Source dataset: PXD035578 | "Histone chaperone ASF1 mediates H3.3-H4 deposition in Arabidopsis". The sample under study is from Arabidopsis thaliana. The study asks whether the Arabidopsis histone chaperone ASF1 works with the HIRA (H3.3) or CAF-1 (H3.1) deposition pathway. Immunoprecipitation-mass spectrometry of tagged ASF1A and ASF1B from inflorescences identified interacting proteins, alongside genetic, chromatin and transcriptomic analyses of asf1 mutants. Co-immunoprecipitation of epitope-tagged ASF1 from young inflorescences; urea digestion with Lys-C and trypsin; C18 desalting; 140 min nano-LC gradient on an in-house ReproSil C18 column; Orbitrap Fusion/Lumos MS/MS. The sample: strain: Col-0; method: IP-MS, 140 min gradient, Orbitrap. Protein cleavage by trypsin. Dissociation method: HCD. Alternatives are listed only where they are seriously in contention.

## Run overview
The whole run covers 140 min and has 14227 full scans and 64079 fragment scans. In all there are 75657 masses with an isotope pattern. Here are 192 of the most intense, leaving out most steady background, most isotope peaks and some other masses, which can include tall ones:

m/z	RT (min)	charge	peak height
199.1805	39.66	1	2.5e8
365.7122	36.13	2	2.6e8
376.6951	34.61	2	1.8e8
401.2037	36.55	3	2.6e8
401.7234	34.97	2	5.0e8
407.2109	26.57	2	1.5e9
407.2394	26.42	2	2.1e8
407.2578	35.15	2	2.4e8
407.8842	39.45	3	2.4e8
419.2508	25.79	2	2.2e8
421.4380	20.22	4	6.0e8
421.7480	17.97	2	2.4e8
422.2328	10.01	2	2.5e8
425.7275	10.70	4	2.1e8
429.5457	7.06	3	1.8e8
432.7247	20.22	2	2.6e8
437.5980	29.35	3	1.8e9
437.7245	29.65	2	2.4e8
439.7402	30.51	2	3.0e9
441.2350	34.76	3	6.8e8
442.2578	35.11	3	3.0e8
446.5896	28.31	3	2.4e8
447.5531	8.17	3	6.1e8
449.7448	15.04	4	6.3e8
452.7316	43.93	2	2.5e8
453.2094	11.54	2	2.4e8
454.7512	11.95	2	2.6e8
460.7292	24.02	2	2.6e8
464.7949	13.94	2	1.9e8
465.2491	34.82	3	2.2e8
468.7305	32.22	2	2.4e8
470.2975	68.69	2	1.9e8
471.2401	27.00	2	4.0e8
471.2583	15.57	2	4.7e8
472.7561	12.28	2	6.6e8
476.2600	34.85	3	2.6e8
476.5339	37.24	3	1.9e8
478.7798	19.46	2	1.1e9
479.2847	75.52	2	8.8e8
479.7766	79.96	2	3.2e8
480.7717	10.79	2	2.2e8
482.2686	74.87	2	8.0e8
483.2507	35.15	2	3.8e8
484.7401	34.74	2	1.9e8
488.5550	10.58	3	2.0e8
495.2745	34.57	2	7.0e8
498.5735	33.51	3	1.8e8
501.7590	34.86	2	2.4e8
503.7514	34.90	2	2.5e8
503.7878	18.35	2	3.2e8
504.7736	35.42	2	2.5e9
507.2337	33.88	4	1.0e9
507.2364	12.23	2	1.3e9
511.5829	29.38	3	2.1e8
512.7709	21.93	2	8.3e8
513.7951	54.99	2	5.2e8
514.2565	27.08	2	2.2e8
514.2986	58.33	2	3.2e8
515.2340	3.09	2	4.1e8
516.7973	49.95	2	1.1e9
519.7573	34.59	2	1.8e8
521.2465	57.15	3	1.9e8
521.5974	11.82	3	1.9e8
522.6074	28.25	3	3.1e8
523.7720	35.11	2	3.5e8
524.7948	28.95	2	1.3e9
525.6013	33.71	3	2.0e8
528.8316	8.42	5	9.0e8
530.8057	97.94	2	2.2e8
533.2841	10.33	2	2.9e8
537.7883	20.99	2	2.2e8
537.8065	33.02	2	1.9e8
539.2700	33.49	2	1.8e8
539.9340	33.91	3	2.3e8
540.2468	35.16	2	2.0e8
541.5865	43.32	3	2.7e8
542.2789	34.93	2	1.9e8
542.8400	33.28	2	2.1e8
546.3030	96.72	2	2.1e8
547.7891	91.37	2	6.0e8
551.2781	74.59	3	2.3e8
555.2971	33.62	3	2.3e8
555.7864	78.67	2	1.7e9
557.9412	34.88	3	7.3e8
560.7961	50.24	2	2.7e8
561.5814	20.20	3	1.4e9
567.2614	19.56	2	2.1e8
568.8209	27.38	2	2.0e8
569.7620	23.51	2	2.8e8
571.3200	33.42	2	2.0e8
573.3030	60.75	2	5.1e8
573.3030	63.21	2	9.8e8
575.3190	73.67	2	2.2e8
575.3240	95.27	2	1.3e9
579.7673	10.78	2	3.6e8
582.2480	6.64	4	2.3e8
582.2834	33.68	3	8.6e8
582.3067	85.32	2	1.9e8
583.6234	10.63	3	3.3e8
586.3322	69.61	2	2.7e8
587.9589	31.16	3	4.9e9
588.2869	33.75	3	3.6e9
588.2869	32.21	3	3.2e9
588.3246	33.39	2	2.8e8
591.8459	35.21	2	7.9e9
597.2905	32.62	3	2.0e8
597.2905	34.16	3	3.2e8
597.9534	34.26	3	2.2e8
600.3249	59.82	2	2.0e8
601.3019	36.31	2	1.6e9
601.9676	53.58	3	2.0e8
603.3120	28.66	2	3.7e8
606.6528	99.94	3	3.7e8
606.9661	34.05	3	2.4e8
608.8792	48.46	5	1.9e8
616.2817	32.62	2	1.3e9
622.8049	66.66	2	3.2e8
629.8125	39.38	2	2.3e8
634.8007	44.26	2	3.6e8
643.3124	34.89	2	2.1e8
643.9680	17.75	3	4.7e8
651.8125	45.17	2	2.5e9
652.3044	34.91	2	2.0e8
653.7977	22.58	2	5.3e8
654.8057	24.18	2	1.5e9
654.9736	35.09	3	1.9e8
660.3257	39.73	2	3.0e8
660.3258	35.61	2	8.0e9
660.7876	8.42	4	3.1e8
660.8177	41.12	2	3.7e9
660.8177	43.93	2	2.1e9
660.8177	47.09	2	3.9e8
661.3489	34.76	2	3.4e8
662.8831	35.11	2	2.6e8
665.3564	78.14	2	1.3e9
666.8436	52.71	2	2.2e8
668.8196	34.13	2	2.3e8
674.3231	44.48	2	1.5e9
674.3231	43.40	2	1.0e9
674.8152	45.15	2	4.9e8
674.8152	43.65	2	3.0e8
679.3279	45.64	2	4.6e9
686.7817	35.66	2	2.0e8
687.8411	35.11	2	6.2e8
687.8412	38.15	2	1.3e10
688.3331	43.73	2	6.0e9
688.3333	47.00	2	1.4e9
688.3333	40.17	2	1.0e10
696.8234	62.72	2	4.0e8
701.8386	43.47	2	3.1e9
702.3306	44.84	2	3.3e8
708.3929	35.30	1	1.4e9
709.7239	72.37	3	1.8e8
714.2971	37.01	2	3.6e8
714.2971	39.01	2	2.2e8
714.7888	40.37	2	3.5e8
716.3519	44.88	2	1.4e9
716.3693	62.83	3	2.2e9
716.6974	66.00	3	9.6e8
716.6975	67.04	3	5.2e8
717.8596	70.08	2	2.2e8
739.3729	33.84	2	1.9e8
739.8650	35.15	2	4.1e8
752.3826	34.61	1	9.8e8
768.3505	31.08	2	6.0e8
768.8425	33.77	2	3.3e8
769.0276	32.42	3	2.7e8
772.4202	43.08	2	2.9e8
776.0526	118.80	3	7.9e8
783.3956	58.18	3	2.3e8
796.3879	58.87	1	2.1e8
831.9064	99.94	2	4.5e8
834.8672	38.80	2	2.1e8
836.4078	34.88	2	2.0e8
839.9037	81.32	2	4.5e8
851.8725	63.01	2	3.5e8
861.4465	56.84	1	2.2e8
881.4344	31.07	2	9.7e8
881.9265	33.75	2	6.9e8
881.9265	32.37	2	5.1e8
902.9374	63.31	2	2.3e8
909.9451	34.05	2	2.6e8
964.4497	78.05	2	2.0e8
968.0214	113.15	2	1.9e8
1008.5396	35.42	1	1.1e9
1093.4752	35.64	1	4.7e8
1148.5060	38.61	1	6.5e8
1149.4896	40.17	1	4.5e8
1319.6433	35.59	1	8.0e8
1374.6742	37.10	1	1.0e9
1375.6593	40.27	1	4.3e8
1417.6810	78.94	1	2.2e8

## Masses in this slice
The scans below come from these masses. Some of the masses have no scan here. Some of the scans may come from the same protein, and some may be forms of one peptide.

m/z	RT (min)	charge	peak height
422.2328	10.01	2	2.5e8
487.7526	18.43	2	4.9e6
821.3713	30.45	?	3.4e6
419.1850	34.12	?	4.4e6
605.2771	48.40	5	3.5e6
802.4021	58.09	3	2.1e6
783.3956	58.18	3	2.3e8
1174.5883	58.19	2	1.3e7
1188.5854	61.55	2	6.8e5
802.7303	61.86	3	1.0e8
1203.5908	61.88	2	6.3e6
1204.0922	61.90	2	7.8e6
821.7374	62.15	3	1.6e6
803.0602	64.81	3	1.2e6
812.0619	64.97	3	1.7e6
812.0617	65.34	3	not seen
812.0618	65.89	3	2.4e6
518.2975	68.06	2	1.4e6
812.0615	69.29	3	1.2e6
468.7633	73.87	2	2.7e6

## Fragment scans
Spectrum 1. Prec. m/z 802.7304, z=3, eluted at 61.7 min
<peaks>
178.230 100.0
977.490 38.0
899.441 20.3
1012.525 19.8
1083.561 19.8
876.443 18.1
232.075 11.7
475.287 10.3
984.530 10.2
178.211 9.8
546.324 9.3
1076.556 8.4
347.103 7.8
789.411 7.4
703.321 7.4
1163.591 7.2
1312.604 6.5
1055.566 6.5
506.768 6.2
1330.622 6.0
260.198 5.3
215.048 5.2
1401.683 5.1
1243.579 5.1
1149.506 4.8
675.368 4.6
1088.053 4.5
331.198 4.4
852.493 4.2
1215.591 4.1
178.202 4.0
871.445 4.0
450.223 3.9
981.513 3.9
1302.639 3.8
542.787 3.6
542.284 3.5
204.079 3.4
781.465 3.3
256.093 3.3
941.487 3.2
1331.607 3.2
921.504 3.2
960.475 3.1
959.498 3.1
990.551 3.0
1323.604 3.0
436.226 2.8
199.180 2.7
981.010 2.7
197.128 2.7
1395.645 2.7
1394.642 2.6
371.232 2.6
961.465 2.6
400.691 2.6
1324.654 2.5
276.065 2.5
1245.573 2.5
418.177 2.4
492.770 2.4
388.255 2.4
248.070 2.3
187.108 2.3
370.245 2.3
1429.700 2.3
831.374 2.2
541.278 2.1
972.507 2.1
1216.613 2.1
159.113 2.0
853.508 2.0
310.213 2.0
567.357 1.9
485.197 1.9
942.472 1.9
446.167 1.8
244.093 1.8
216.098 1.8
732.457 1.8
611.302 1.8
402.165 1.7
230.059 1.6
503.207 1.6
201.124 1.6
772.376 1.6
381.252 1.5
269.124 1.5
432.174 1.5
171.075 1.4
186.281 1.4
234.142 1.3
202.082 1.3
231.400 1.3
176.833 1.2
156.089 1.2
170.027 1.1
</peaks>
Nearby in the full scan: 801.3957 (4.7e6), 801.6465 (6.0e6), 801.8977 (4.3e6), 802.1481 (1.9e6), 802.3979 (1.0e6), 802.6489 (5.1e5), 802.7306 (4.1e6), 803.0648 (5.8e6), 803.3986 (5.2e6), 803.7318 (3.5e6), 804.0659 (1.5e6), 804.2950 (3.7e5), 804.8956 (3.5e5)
Identified fragments:
y2 +LK	260.198
y3 +Q	388.255
y4 +S	475.287
y5 +A	546.324
y6 +E	675.368
y7 +N	789.411
y8 +S	876.443
y9 +T	977.490
y10 +V	1076.556
y11 +S	1163.591
y18(2+)	981.010
y20(2+) +DV	1088.053
b2 +AC[Carbamidomethyl]	232.075
b3 +D	347.103
b4 +V	446.167
b6 +TR	703.321
b7(2+) +P	400.691
b8 +V	899.441
b8(2+)	450.223
b9 +I	1012.525
b9(2+)	506.768
b10 +A	1083.561
b10(2+)	542.284
b11 +C[Carbamidomethyl]	1243.579
b12 +S	1330.622
b13 +V	1429.700
y3-H2O	370.245
y3-NH3	371.232
y7-NH3	772.376
y18-NH3(2+)	972.507
b12-H2O	1312.604
a2	204.079
a4	418.177
a8	871.445
a9	984.530
a10	1055.566
a11	1215.591
internal-SV-CO	159.113
internal-SV	187.108
internal-PV	197.128
internal-VT	201.124
internal-SN	202.082
internal-SQ	216.098
internal-C[Carbamidomethyl]S-H2O	230.059
internal-NE	244.093
internal-C[Carbamidomethyl]S	248.070
internal-C[Carbamidomethyl]D	276.065
internal-PVI	310.213
internal-PVIA	381.252
internal-SNEA	402.165
internal-TSNE	432.174
internal-PVIAC[Carbamidomethyl]	541.278
b10(2+) 13C	542.787
y18(2+) 13C	981.513
Top candidate: AC[Carbamidomethyl]DVTRPVIAC[Carbamidomethyl]SVTSNEASQLK (high, 99%)

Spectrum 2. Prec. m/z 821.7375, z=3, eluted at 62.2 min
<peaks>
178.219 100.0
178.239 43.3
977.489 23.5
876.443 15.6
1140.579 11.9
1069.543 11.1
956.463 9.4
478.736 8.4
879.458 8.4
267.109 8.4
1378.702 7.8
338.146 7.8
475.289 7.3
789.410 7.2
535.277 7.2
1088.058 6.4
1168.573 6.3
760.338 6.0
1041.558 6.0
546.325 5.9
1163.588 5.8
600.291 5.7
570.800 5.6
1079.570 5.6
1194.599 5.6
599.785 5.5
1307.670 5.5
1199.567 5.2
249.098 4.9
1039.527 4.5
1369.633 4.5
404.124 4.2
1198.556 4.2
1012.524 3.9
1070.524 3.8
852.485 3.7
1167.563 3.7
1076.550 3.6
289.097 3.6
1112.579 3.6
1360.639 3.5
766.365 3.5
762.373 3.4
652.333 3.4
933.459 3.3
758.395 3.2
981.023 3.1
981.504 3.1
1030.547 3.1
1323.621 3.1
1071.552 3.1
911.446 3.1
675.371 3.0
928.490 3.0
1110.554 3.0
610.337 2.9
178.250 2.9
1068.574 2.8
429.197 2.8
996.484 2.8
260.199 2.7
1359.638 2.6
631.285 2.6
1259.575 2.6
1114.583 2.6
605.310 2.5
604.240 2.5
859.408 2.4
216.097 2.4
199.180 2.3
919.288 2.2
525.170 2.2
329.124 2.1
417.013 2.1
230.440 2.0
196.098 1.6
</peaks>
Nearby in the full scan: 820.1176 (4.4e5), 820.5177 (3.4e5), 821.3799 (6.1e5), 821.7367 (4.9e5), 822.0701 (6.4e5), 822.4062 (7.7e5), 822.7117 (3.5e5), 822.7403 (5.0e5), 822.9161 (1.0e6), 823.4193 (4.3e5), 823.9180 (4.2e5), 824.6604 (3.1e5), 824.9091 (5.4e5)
Relative to scan 1, the neutral mass is about 57.02 Da heavier. Shared peaks include scan 1's y6, y7, y8, y9, y10, y11, y18(2+) and y20(2+). Moved by the same mass, divided by the ion's charge: scan 1's b2 to 289.097, b3 to 404.124, b6 to 760.338, b7(2+) to 429.197, b8 to 956.463.
Identified fragments:
y2 +LK	260.199
y4 +SQ	475.289
y5 +A	546.325
y6 +E	675.371
y7 +N	789.410
y8 +S	876.443
y9 +T	977.489
y10 +V	1076.550
y11 +S	1163.588
y12 +C[Carbamidomethyl]	1323.621
y18(2+)	981.023
y19(2+) +V	1030.547
y20(2+) +D	1088.058
b2 +[Carbamidomethyl]-AC[Carbamidomethyl]	289.097
b3 +D	404.124
b5 +VT	604.240
b6 +R	760.338
b7(2+) +P	429.197
b8 +V	956.463
b8(2+)	478.736
b9 +I	1069.543
b9(2+)	535.277
b10 +A	1140.579
b10(2+)	570.800
y8-NH3	859.408
b12-H2O	1369.633
a9	1041.558
Top candidate: [Carbamidomethyl]-AC[Carbamidomethyl]DVTRPVIAC[Carbamidomethyl]SVTSNEASQLK (fairly high, 85%)

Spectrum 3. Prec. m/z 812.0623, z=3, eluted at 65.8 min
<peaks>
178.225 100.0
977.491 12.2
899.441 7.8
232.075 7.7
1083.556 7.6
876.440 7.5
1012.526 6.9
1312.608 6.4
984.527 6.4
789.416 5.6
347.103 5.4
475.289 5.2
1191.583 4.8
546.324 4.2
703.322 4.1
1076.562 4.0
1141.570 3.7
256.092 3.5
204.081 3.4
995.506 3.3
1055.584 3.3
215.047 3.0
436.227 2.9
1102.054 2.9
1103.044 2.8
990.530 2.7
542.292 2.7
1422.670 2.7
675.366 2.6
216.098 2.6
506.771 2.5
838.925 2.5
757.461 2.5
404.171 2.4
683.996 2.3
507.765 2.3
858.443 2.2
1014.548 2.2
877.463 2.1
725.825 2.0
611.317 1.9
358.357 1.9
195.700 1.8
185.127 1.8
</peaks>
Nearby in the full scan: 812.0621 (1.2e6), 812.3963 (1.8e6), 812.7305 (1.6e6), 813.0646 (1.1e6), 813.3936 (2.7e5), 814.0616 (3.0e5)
Compared with scan 1, the neutral mass is about 28.00 Da heavier. Recurring here: that scan's b10(2+), y4, y5, y6, y7, y8, y9 and y10. Shifted by that mass, divided by the ion's charge: that scan's y11 to 1191.583, y20(2+) to 1102.054.
Identified fragments:
y4	475.289
y5 +A	546.324
y6 +E	675.366
y7 +N	789.416
y8 +S	876.440
y9 +T	977.491
y10 +V	1076.562
y11 +S[Formyl]	1191.583
y13 +AC[Carbamidomethyl]	1422.670
y20(2+)	1102.054
b2 +AC[Carbamidomethyl]	232.075
b3 +D	347.103
b6 +VTR	703.322
b8 +PV	899.441
b9 +I	1012.526
b9(2+)	506.771
b10 +A	1083.556
b10(2+)	542.292
y8-H2O	858.443
b9-NH3	995.506
a2	204.081
a9	984.527
Top candidate: AC[Carbamidomethyl]DVTRPVIAC[Carbamidomethyl]S[Formyl]VTSNEASQLK (fairly high, 90%)

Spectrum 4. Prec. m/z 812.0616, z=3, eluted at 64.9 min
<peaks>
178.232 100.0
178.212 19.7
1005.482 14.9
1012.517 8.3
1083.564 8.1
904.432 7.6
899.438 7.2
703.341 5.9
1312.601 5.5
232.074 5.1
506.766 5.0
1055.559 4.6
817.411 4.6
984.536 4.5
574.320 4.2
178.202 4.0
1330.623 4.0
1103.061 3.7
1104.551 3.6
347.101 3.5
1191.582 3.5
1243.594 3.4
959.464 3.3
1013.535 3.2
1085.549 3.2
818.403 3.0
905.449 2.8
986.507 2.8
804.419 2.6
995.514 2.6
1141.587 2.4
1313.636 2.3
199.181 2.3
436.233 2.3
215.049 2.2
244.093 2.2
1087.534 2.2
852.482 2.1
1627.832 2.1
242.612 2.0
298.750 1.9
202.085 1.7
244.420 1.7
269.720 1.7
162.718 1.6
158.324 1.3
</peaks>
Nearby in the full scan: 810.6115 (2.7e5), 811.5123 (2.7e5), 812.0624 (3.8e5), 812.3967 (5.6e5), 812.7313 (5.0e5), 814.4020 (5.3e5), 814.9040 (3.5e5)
The same precursor as scan 3. A modification may sit on another residue here, which would move the fragments between the two sites. The peaks in common include that scan's b2, b3, b8, b9, b9(2+), b10 and y11.
Identified fragments:
y5	574.320
y7 +NE	817.411
y8 +S	904.432
y9 +T	1005.482
y10 +V	1104.551
y11 +S	1191.582
b2 +AC[Carbamidomethyl]	232.074
b3 +D	347.101
b8	899.438
b9 +I	1012.517
b9(2+)	506.766
b10 +A	1083.564
b11 +C[Carbamidomethyl]	1243.594
b12 +S	1330.623
y10-NH3	1087.534
b12-H2O	1312.601
a10	1055.559
Top candidate: AC[Carbamidomethyl]DVTRPVIAC[Carbamidomethyl]SVTSNEAS[Formyl]QLK (fairly high, 85%)

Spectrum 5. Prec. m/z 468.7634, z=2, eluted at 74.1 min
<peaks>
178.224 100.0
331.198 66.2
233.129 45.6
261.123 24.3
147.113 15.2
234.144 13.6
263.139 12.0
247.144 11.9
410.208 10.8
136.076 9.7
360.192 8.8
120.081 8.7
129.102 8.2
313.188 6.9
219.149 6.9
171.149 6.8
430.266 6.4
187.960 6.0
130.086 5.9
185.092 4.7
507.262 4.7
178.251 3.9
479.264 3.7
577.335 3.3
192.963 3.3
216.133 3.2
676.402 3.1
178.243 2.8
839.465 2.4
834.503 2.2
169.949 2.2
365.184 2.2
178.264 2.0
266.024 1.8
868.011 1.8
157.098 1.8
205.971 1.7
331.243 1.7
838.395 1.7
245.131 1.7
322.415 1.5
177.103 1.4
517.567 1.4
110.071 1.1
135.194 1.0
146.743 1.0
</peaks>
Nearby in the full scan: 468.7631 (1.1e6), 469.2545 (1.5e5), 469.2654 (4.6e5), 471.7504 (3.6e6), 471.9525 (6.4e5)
Identified fragments:
y1 +K	147.113
y2 +S	234.144
y3 +P	331.198
y4 +V	430.266
y5 +F	577.335
y6 +V	676.402
y7 +Y	839.465
b2 +PY	261.123
b3 +V	360.192
b4 +F	507.262
y1-H2O	129.102
y1-NH3	130.086
y2-H2O	216.133
y3-H2O	313.188
a2	233.129
a4	479.264
internal-PS-CO	157.098
internal-PS	185.092
internal-VF-CO	219.149
internal-VF	247.144
internal-YV	263.139
internal-YVF	410.208
imm. F	120.081
imm. Y	136.076
Top candidate: PYVFVPSK (high, 99%)

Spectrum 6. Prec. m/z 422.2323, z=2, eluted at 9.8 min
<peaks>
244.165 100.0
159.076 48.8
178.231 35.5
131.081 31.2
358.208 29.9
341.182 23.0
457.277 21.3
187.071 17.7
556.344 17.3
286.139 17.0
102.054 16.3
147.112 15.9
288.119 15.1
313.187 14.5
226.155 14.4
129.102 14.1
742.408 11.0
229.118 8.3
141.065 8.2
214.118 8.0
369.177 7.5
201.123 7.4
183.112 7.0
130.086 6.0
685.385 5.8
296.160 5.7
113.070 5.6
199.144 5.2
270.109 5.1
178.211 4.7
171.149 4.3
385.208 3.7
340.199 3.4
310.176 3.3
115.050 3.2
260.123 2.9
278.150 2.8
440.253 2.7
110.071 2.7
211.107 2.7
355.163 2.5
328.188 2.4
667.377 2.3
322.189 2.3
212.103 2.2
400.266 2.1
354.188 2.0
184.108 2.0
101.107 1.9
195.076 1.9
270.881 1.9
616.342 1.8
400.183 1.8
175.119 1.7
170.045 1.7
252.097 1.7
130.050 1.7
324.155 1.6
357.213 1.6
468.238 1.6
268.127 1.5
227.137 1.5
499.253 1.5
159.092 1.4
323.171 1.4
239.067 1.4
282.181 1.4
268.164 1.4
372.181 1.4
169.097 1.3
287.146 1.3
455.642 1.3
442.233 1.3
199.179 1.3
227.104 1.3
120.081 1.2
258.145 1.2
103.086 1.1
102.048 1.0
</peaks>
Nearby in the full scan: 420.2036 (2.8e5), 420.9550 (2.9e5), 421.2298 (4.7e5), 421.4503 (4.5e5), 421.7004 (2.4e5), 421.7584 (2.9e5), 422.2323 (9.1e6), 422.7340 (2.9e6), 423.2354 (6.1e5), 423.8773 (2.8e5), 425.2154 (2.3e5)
Identified fragments:
y1 +K	147.112
y2 +P	244.165
y3 +N	358.208
y4 +V	457.277
y5 +V	556.344
y6 +E	685.385
y7 +G	742.408
b2 +TG	159.076
b3 +E	288.119
y1-H2O	129.102
y1-NH3	130.086
y2-H2O	226.155
y2-NH3	227.137
y3-H2O	340.199
y3-NH3	341.182
y4-NH3	440.253
y6-H2O	667.377
b2-H2O	141.065
b3-H2O	270.109
b4-H2O	369.177
a2	131.081
a3	260.123
internal-VV-CO	171.149
internal-NP-CO	184.108
internal-GE	187.071
internal-VV	199.144
internal-EV-CO	201.123
internal-EV-H2O	211.107
internal-NP	212.103
internal-VN	214.118
internal-EV	229.118
internal-GEV-H2O	268.127
internal-GEV	286.139
internal-EVV-H2O	310.176
internal-VVN	313.187
internal-EVV	328.188
internal-GEVV	385.208
imm. K	101.107
imm. E	102.054
Top candidate: TGEVVNPK (high, 99%)

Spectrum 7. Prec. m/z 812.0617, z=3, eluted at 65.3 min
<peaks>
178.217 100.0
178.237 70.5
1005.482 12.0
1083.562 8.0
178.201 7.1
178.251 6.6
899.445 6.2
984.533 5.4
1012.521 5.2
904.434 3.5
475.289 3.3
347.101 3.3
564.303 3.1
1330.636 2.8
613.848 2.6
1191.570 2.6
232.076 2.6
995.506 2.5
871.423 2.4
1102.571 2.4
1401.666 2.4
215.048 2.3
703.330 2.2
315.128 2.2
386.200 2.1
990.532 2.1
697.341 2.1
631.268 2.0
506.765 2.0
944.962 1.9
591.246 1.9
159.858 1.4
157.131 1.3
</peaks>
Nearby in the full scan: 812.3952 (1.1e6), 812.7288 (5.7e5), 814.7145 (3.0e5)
Same precursor as scan 4 and at about the same time. A modification may sit on another residue here, which would move the fragments between the two sites. Recurring here: that scan's b8, b9, b9(2+), b10, b12, y8, y9 and y11.
Identified fragments:
y4	475.289
y8	904.434
y9 +T	1005.482
y11 +SV	1191.570
b2 +AC[Carbamidomethyl]	232.076
b3 +D	347.101
b6 +VTR	703.330
b8 +PV	899.445
b9 +I	1012.521
b9(2+)	506.765
b10 +A	1083.562
b12 +C[Carbamidomethyl]S	1330.636
y7-H2O(2+)	386.200
b9-NH3	995.506
a9	984.533
internal-NEA	315.128
Top candidate: AC[Carbamidomethyl]DVTRPVIAC[Carbamidomethyl]SVTS[Formyl]NEASQLK (medium, 80%); AC[Carbamidomethyl]DVTRPVIAC[Carbamidomethyl]SVTSNEAS[Formyl]QLK (very low, 5%)
The fragments leave the site open.

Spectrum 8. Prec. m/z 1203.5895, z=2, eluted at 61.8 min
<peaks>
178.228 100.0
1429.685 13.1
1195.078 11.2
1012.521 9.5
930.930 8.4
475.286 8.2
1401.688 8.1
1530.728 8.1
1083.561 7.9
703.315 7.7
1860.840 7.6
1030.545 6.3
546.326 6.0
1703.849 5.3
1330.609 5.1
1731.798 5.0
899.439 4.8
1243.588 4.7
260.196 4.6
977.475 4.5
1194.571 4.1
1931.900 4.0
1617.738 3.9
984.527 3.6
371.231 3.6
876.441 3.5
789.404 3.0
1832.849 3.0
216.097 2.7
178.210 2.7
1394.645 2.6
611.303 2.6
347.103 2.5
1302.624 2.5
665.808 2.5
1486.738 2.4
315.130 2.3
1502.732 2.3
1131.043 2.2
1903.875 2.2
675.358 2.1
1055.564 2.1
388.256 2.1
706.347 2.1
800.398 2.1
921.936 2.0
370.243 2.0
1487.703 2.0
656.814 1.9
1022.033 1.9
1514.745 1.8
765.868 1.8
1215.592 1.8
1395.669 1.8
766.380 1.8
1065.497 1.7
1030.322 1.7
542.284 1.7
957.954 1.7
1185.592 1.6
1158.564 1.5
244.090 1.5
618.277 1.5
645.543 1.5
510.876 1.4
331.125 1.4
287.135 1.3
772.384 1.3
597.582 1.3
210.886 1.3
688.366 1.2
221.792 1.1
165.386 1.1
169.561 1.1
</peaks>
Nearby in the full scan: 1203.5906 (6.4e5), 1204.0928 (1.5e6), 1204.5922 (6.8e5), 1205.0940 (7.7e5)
The same neutral mass as scan 1, at another charge and at about the same time. Recurring here: scan 1's y2, y3, y4, y5, y6, y7, y8 and y9.
Identified fragments:
y2 +LK	260.196
y3 +Q	388.256
y4 +S	475.286
y5 +A	546.326
y6 +E	675.358
y7 +N	789.404
y8 +S	876.441
y9 +T	977.475
y13	1394.645
y16 +PVI	1703.849
y19(2+) +VTR	1030.545
b3 +AC[Carbamidomethyl]D	347.103
b6 +VTR	703.315
b8 +PV	899.439
b9 +I	1012.521
b10 +A	1083.561
b11 +C[Carbamidomethyl]	1243.588
b12 +S	1330.609
b12(2+)	665.808
b13 +V	1429.685
b14 +T	1530.728
b14(2+)	765.868
b16 +SN	1731.798
b17 +E	1860.840
b17(2+)	930.930
b18 +A	1931.900
y3-H2O	370.243
y3-NH3	371.231
y7-NH3	772.384
y19-NH3(2+)	1022.033
b12-H2O(2+)	656.814
b13-H2O(2+)	706.347
b15-H2O(2+)	800.398
b17-H2O(2+)	921.936
b18-NH3(2+)	957.954
b20-NH3(2+)	1065.497
a9	984.527
a10	1055.564
a11	1215.592
a12	1302.624
a13	1401.688
a14	1502.732
a17	1832.849
precursor-H2O(2+)	1194.571
precursor-NH3(2+)	1195.078
internal-SQ	216.097
internal-NE	244.090
internal-ASQ	287.135
internal-NEA	315.130
internal-SNE	331.125
Top candidate: AC[Carbamidomethyl]DVTRPVIAC[Carbamidomethyl]SVTSNEASQLK (high, 99%)

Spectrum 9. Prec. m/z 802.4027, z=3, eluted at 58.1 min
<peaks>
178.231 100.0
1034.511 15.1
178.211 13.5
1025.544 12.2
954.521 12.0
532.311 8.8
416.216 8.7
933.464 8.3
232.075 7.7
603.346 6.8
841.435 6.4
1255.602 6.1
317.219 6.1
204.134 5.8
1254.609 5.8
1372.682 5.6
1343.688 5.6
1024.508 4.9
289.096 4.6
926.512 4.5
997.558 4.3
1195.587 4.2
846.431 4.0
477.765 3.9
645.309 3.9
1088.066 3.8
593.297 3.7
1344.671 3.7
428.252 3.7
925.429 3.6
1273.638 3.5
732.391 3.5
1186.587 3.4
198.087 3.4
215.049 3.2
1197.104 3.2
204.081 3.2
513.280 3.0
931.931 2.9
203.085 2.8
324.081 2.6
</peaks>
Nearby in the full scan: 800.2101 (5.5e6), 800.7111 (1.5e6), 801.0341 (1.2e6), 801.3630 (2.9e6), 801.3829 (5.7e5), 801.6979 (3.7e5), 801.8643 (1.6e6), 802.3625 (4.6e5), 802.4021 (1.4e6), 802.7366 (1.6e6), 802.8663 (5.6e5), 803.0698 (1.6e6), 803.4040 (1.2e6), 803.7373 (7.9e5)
Identified fragments: no ion series assigned
Top candidate: no confident match

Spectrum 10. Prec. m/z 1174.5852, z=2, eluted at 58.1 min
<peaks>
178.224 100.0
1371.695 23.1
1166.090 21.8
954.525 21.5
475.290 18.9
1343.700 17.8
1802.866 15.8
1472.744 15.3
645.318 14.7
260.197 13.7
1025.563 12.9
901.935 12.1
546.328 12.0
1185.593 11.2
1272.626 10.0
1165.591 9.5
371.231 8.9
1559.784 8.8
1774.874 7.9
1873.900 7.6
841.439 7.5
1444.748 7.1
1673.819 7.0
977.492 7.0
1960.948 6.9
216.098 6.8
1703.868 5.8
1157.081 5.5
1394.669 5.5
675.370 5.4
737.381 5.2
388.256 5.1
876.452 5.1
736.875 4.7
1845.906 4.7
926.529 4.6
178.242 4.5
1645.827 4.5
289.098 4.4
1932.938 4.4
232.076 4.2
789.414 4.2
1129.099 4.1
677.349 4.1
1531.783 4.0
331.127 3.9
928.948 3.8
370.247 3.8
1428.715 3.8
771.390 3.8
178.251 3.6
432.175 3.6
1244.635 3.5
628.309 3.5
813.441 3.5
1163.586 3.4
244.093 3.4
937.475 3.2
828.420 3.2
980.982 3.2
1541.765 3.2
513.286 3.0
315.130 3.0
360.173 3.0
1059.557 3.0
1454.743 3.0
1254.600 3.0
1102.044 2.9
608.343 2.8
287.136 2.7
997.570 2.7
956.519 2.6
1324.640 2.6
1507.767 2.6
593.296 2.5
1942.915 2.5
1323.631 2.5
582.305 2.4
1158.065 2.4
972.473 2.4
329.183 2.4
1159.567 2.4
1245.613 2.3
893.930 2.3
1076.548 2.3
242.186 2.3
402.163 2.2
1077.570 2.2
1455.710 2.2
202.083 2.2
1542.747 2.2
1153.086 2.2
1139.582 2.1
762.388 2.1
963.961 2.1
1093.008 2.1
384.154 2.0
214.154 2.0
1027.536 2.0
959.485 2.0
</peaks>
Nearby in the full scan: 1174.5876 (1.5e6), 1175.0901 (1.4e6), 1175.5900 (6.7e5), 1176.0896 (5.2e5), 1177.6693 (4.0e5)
Identified fragments:
y2 +LK	260.197
y3 +Q	388.256
y4 +S	475.290
y5 +A	546.328
y6 +E	675.370
y7 +N	789.414
y8 +S	876.452
y9 +T	977.492
y11 +SV	1163.586
y11(2+)	582.305
y12 +C[Carbamidomethyl]	1323.631
y13 +A	1394.669
y16 +PVI	1703.868
b2 +AC[Carbamidomethyl]	232.076
b3 +G	289.098
b6 +VTR	645.318
b8 +PV	841.439
b9 +I	954.525
b10 +A	1025.563
b11 +C[Carbamidomethyl]	1185.593
b11(2+)	593.296
b12 +S	1272.626
b13 +V	1371.695
b14 +T	1472.744
b14(2+)	736.875
b15 +S	1559.784
b16 +N	1673.819
b17 +E	1802.866
b17(2+)	901.935
b18 +A	1873.900
b19 +S	1960.948
y2-H2O	242.186
y3-H2O	370.247
y3-NH3	371.231
y9-H2O	959.485
b12-NH3(2+)	628.309
b13-H2O(2+)	677.349
b14-H2O	1454.743
b14-NH3	1455.710
b15-H2O	1541.765
b15-NH3	1542.747
b18-NH3(2+)	928.948
b19-H2O	1942.915
a8	813.441
a9	926.529
a10	997.570
a12	1244.635
a13	1343.700
a14	1444.748
a15	1531.783
a16	1645.827
a17	1774.874
a18	1845.906
a19	1932.938
precursor-H2O(2+)	1165.591
precursor-NH3(2+)	1166.090
internal-SN	202.083
internal-SQ	216.098
internal-NE	244.093
internal-ASQ	287.136
internal-NEA	315.130
internal-SQL	329.183
internal-SNE	331.127
internal-SNEA	402.163
internal-TSNE	432.175
b14(2+) 13C	737.381
y12 13C	1324.640
Top candidate: AC[Carbamidomethyl]GVTRPVIAC[Carbamidomethyl]SVTSNEASQLK (high, 99%)

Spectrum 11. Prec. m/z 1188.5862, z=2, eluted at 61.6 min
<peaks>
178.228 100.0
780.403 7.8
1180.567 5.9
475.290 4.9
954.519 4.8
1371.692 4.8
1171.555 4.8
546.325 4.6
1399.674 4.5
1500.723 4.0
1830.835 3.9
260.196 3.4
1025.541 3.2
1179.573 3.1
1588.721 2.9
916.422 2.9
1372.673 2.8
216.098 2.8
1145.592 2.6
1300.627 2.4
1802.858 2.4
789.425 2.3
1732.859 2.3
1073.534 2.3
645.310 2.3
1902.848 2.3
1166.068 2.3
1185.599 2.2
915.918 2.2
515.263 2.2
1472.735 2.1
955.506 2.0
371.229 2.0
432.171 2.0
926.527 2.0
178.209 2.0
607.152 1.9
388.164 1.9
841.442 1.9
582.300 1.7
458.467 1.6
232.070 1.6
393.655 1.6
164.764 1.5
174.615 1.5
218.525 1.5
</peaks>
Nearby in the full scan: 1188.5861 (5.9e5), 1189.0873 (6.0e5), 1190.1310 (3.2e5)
Relative to scan 10, the neutral mass is about 28.00 Da heavier. Recurring here: scan 10's b8, b9, b10, b11, y2, y4, y5 and y7. Shifted by that mass, divided by the ion's charge: that scan's b12 to 1300.627, b13 to 1399.674, b14 to 1500.723, b17 to 1830.835, b17(2+) to 915.918.
Identified fragments:
y2 +LK	260.196
y4 +SQ	475.290
y5 +A	546.325
y7 +NE	789.425
b4	388.164
b6 +TR	645.310
b8 +PV	841.442
b9 +I	954.519
b10 +A	1025.541
b11 +C[Carbamidomethyl]	1185.599
b12 +S[Formyl]	1300.627
b13 +V	1399.674
b14 +T	1500.723
b17 +SNE	1830.835
b17(2+)	915.918
y3-NH3	371.229
a9	926.527
a13	1371.692
a14	1472.735
a17	1802.858
precursor-H2O(2+)	1179.573
internal-TSNE	432.171
b17(2+) 13C	916.422
Top candidate: AC[Carbamidomethyl]GVTRPVIAC[Carbamidomethyl]S[Formyl]VTSNEASQLK (medium, 80%); AC[Carbamidomethyl]GVTRPVIAC[Carbamidomethyl]SVTS[Formyl]NEASQLK (very low, 5%)
The fragments leave the site open.

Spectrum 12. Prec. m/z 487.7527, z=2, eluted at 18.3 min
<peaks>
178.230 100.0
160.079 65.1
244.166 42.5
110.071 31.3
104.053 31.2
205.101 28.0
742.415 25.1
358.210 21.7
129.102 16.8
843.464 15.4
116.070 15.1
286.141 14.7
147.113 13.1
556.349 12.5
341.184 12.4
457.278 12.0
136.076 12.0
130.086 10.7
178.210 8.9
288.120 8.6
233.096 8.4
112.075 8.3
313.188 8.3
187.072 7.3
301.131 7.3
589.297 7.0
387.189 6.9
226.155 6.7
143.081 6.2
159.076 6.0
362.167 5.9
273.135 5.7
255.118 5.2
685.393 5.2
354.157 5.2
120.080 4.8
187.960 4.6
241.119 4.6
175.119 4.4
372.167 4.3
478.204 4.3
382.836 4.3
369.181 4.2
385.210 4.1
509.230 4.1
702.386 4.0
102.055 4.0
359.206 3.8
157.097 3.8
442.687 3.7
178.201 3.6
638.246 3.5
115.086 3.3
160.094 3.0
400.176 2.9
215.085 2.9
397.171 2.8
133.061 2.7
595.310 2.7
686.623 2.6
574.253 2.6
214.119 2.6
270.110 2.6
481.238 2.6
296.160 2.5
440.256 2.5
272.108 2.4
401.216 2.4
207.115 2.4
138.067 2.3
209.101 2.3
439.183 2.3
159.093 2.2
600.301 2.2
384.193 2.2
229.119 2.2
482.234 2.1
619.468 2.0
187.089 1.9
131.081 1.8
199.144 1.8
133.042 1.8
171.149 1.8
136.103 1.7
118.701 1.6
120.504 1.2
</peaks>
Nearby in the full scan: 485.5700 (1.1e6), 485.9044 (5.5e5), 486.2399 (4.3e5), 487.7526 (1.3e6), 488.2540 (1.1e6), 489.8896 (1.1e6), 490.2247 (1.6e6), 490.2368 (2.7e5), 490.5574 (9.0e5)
Compared with scan 6, the neutral mass is about 131.04 Da heavier. Shared peaks include that scan's y1, y2, y3, y4, y5, y6 and y7.
Identified fragments:
y1 +K	147.113
y2 +P	244.166
y3 +N	358.210
y4 +V	457.278
y5 +V	556.349
y6 +E	685.393
y7 +G	742.415
y8 +T	843.464
b2 +MT	233.096
y1-H2O	129.102
y1-NH3	130.086
y2-H2O	226.155
y3-NH3	341.184
y4-NH3	440.256
b2-H2O	215.085
b3-H2O	272.108
a2	205.101
internal-TGE-H2O	270.110
internal-GEV	286.141
internal-TGE	288.120
internal-VVN	313.188
internal-GEVV	385.210
internal-TGEV	387.189
imm. E	102.055
imm. M	104.053
Top candidate: MTGEVVNPK (high, 99%)

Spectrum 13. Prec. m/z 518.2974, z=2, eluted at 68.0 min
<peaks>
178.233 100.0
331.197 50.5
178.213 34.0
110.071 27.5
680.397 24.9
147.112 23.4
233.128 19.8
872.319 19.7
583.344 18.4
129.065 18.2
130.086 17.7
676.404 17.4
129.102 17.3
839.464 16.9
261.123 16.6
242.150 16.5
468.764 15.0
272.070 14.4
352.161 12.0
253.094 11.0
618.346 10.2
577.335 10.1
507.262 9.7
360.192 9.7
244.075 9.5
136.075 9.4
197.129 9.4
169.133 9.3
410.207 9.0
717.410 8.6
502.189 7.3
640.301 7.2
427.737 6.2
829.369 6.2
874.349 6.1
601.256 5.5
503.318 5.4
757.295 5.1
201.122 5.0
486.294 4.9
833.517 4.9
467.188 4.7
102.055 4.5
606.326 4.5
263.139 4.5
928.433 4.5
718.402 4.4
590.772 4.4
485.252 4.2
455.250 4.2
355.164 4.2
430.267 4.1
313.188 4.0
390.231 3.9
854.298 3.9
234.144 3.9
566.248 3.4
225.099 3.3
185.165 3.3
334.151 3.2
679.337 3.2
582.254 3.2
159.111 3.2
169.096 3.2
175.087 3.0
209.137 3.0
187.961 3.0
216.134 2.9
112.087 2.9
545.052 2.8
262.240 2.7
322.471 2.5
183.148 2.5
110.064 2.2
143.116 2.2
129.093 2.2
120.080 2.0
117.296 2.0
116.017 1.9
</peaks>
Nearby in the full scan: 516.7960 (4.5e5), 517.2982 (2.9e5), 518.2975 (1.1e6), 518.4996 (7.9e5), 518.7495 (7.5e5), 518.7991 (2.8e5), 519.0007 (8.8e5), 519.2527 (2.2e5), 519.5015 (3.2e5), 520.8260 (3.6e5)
Relative to scan 5, the neutral mass is about 99.07 Da heavier. Shared peaks include that scan's y1, y2, y3, y4, y5, y6 and y7. Moved by the same mass: that scan's b2 to 360.192 (b3 here), b4 to 606.326 (b5 here).
Identified fragments:
y1 +K	147.112
y2 +S	234.144
y3 +P	331.197
y4 +V	430.267
y5 +F	577.335
y6 +V	676.404
y7 +Y	839.464
y8(2+) +P	468.764
b2 +VP	197.129
b3 +Y	360.192
b5 +VF	606.326
y1-H2O	129.102
y1-NH3	130.086
y2-H2O	216.134
y3-H2O	313.188
a2	169.133
internal-YVF	410.207
internal-PYVF	507.262
imm. F	120.080
imm. Y	136.075
Top candidate: VPYVFVPSK (high, 99%)

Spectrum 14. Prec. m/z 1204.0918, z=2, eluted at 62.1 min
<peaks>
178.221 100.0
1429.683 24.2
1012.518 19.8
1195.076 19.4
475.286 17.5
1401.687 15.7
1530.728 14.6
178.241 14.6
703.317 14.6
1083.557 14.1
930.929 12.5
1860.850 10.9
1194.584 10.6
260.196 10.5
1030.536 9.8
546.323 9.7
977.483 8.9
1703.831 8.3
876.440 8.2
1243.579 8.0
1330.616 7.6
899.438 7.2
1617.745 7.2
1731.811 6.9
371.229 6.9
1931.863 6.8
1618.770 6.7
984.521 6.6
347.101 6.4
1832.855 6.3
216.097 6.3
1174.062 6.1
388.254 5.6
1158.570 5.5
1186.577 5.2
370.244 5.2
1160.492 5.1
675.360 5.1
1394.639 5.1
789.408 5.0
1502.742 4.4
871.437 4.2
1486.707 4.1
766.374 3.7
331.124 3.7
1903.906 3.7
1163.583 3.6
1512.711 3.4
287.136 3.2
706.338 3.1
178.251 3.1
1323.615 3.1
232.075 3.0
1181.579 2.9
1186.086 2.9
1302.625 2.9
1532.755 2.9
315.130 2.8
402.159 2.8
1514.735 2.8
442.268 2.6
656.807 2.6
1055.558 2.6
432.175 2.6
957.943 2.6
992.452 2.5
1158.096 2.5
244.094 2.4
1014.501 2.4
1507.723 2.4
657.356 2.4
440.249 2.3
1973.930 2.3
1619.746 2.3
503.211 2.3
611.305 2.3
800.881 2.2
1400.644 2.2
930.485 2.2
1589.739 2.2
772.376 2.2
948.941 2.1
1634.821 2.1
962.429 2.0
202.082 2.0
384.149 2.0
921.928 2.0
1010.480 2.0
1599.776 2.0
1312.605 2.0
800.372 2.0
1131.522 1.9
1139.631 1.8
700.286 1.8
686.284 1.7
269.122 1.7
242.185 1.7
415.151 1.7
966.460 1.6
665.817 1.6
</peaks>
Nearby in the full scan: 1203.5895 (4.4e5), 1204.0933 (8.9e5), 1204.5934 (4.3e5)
Identified fragments:
y2 +LK	260.196
y3 +Q	388.254
y4 +S	475.286
y5 +A	546.323
y6 +E	675.360
y7 +N	789.408
y8 +S	876.440
y9 +T	977.483
y11 +SV	1163.583
y12 +C[Carbamidomethyl]	1323.615
y13 +A	1394.639
y14 +I	1507.723
y17(2+) +RPV	930.485
y19(2+) +VT	1030.536
b2 +AC[Carbamidomethyl]	232.075
b3 +D	347.101
b6 +VTR	703.317
b7 +P	800.372
b8 +V	899.438
b9 +I	1012.518
b10 +A	1083.557
b11 +C[Carbamidomethyl]	1243.579
b12 +S	1330.616
b12(2+)	665.817
b13 +V	1429.683
b14 +T	1530.728
b15 +S	1617.745
b16 +N	1731.811
b17 +E	1860.850
b17(2+)	930.929
b18 +A	1931.863
b18(2+)	966.460
y2-H2O	242.185
y3-H2O	370.244
y3-NH3	371.229
y6-H2O	657.356
y7-NH3	772.376
b6-NH3	686.284
b12-H2O	1312.605
b12-H2O(2+)	656.807
b13-H2O(2+)	706.338
b14-H2O	1512.711
b15-H2O	1599.776
b15-NH3(2+)	800.881
b17-H2O(2+)	921.928
b18-NH3(2+)	957.943
a8	871.437
a9	984.521
a10	1055.558
a12	1302.625
a13	1401.687
a14	1502.742
a17	1832.855
precursor-H2O(2+)	1194.584
precursor-NH3(2+)	1195.076
internal-SN	202.082
internal-SQ	216.097
internal-NE	244.094
internal-ASQ-H2O	269.122
internal-ASQ	287.136
internal-NEA	315.130
internal-SNE	331.124
internal-SNEA	402.159
Top candidate: AC[Carbamidomethyl]DVTRPVIAC[Carbamidomethyl]SVTSNEASQLK with an M+1 precursor (high, 99%)

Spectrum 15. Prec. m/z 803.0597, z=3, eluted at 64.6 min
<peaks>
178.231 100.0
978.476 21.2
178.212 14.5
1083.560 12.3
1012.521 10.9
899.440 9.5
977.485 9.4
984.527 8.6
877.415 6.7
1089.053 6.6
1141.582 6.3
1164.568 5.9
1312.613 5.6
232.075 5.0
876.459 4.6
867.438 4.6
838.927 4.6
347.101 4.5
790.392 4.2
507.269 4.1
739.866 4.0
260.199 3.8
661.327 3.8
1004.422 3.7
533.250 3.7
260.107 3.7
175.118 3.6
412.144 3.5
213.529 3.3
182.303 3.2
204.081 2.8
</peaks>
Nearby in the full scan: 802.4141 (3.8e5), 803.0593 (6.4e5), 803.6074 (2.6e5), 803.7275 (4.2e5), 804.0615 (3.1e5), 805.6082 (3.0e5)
Against scan 1, this peptide measures about 0.99 Da heavier. The peaks in common include scan 1's b2, b3, b8, b9, b10 and y2. Shifted by that mass: scan 1's y7 to 790.392, y8 to 877.415, y9 to 978.476, y11 to 1164.568.
Identified fragments:
y2 +LK	260.199
y7	790.392
y8 +S	877.415
y9 +T	978.476
y11 +SV	1164.568
b2 +AC[Carbamidomethyl]	232.075
b3 +D	347.101
b8	899.440
b9 +I	1012.521
b10 +A	1083.560
b12-H2O	1312.613
a2	204.081
a9	984.527
Top candidate: AC[Carbamidomethyl]DVTRPVIAC[Carbamidomethyl]SVTSN[Deamidated]EASQLK (low, 60%); AC[Carbamidomethyl]DVTRPVIAC[Carbamidomethyl]SVTSNEASQ[Deamidated]LK (very low, 25%)
The fragments leave the site open.

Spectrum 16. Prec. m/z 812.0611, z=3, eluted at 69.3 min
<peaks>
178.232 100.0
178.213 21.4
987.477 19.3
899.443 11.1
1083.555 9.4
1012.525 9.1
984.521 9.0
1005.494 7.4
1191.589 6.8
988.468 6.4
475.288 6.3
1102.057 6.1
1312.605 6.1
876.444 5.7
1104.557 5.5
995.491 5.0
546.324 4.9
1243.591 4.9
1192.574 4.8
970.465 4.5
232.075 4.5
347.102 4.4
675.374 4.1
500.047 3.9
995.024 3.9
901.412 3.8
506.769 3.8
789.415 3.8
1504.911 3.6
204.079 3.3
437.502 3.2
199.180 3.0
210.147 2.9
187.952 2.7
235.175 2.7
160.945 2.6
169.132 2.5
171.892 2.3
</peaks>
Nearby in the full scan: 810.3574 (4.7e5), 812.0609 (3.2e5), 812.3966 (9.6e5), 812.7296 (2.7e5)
The same precursor as scan 4, but 4 min later. A modification may sit on another residue here, which would move the fragments between the two sites. The peaks in common include that scan's b8, b9, b9(2+), b10, b11, y9, y10 and y11.
Identified fragments:
y4	475.288
y5 +A	546.324
y6 +E	675.374
y7 +N	789.415
y8 +S	876.444
y9 +T[Formyl]	1005.494
y10 +V	1104.557
y11 +S	1191.589
y18(2+)	995.024
y20(2+) +DV	1102.057
b2 +AC[Carbamidomethyl]	232.075
b3 +D	347.102
b8	899.443
b9 +I	1012.525
b9(2+)	506.769
b10 +A	1083.555
b11 +C[Carbamidomethyl]	1243.591
y9-H2O	987.477
y9-NH3	988.468
b9-NH3	995.491
b12-H2O	1312.605
a2	204.079
Top candidate: AC[Carbamidomethyl]DVTRPVIAC[Carbamidomethyl]SVT[Formyl]SNEASQLK (medium, 75%); AC[Carbamidomethyl]DVTRPVIAC[Carbamidomethyl]SVTS[Formyl]NEASQLK (very low, 10%)
The fragments leave the site open.

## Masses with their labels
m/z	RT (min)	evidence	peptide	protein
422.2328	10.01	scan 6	TGEVVNPK	Ribosomal protein L7Ae/L30e/S12e/Gadd45 family protein (F4K455)
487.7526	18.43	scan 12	MTGEVVNPK	Ribosomal protein L7Ae/L30e/S12e/Gadd45 family protein (F4K455)
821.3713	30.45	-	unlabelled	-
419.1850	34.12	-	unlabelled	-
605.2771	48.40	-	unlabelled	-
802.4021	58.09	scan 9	unlabelled	-
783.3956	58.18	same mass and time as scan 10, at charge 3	AC[Carbamidomethyl]GVTRPVIAC[Carbamidomethyl]SVTSNEASQLK	Ribosomal protein L7Ae/L30e/S12e/Gadd45 family protein (F4K455)
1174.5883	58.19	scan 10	AC[Carbamidomethyl]GVTRPVIAC[Carbamidomethyl]SVTSNEASQLK	Ribosomal protein L7Ae/L30e/S12e/Gadd45 family protein (F4K455)
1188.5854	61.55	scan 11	AC[Carbamidomethyl]GVTRPVIAC[Carbamidomethyl]S[Formyl]VTSNEASQLK (site uncertain)	Ribosomal protein L7Ae/L30e/S12e/Gadd45 family protein (F4K455)
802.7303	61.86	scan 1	AC[Carbamidomethyl]DVTRPVIAC[Carbamidomethyl]SVTSNEASQLK	a variant or close relative of Ribosomal protein L7Ae/L30e/S12e/Gadd45 family protein (F4K455)
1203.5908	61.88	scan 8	AC[Carbamidomethyl]DVTRPVIAC[Carbamidomethyl]SVTSNEASQLK	a variant or close relative of Ribosomal protein L7Ae/L30e/S12e/Gadd45 family protein (F4K455)
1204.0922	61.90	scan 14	AC[Carbamidomethyl]DVTRPVIAC[Carbamidomethyl]SVTSNEASQLK with an M+1 precursor	a variant or close relative of Ribosomal protein L7Ae/L30e/S12e/Gadd45 family protein (F4K455)
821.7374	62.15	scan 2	[Carbamidomethyl]-AC[Carbamidomethyl]DVTRPVIAC[Carbamidomethyl]SVTSNEASQLK	a variant or close relative of Ribosomal protein L7Ae/L30e/S12e/Gadd45 family protein (F4K455)
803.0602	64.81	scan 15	AC[Carbamidomethyl]DVTRPVIAC[Carbamidomethyl]SVTSN[Deamidated]EASQLK (site uncertain)	a variant or close relative of Ribosomal protein L7Ae/L30e/S12e/Gadd45 family protein (F4K455)
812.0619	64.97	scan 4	AC[Carbamidomethyl]DVTRPVIAC[Carbamidomethyl]SVTSNEAS[Formyl]QLK	a variant or close relative of Ribosomal protein L7Ae/L30e/S12e/Gadd45 family protein (F4K455)
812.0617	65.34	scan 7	AC[Carbamidomethyl]DVTRPVIAC[Carbamidomethyl]SVTS[Formyl]NEASQLK (site uncertain)	a variant or close relative of Ribosomal protein L7Ae/L30e/S12e/Gadd45 family protein (F4K455)
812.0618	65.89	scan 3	AC[Carbamidomethyl]DVTRPVIAC[Carbamidomethyl]S[Formyl]VTSNEASQLK	a variant or close relative of Ribosomal protein L7Ae/L30e/S12e/Gadd45 family protein (F4K455)
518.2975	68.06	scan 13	VPYVFVPSK	Ribosomal protein L7Ae/L30e/S12e/Gadd45 family protein (F4K455)
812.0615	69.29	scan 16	AC[Carbamidomethyl]DVTRPVIAC[Carbamidomethyl]SVT[Formyl]SNEASQLK (site uncertain)	a variant or close relative of Ribosomal protein L7Ae/L30e/S12e/Gadd45 family protein (F4K455)
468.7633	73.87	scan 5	PYVFVPSK	Ribosomal protein L7Ae/L30e/S12e/Gadd45 family protein (F4K455)

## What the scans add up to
- Scans 1, 2, 3, 4, 5, 6, 7, 8, 10, 11, 12, 13, 14, 15 and 16: 6 peptides of Ribosomal protein L7Ae/L30e/S12e/Gadd45 family protein (At5g20160, F4K455) or of its close relatives.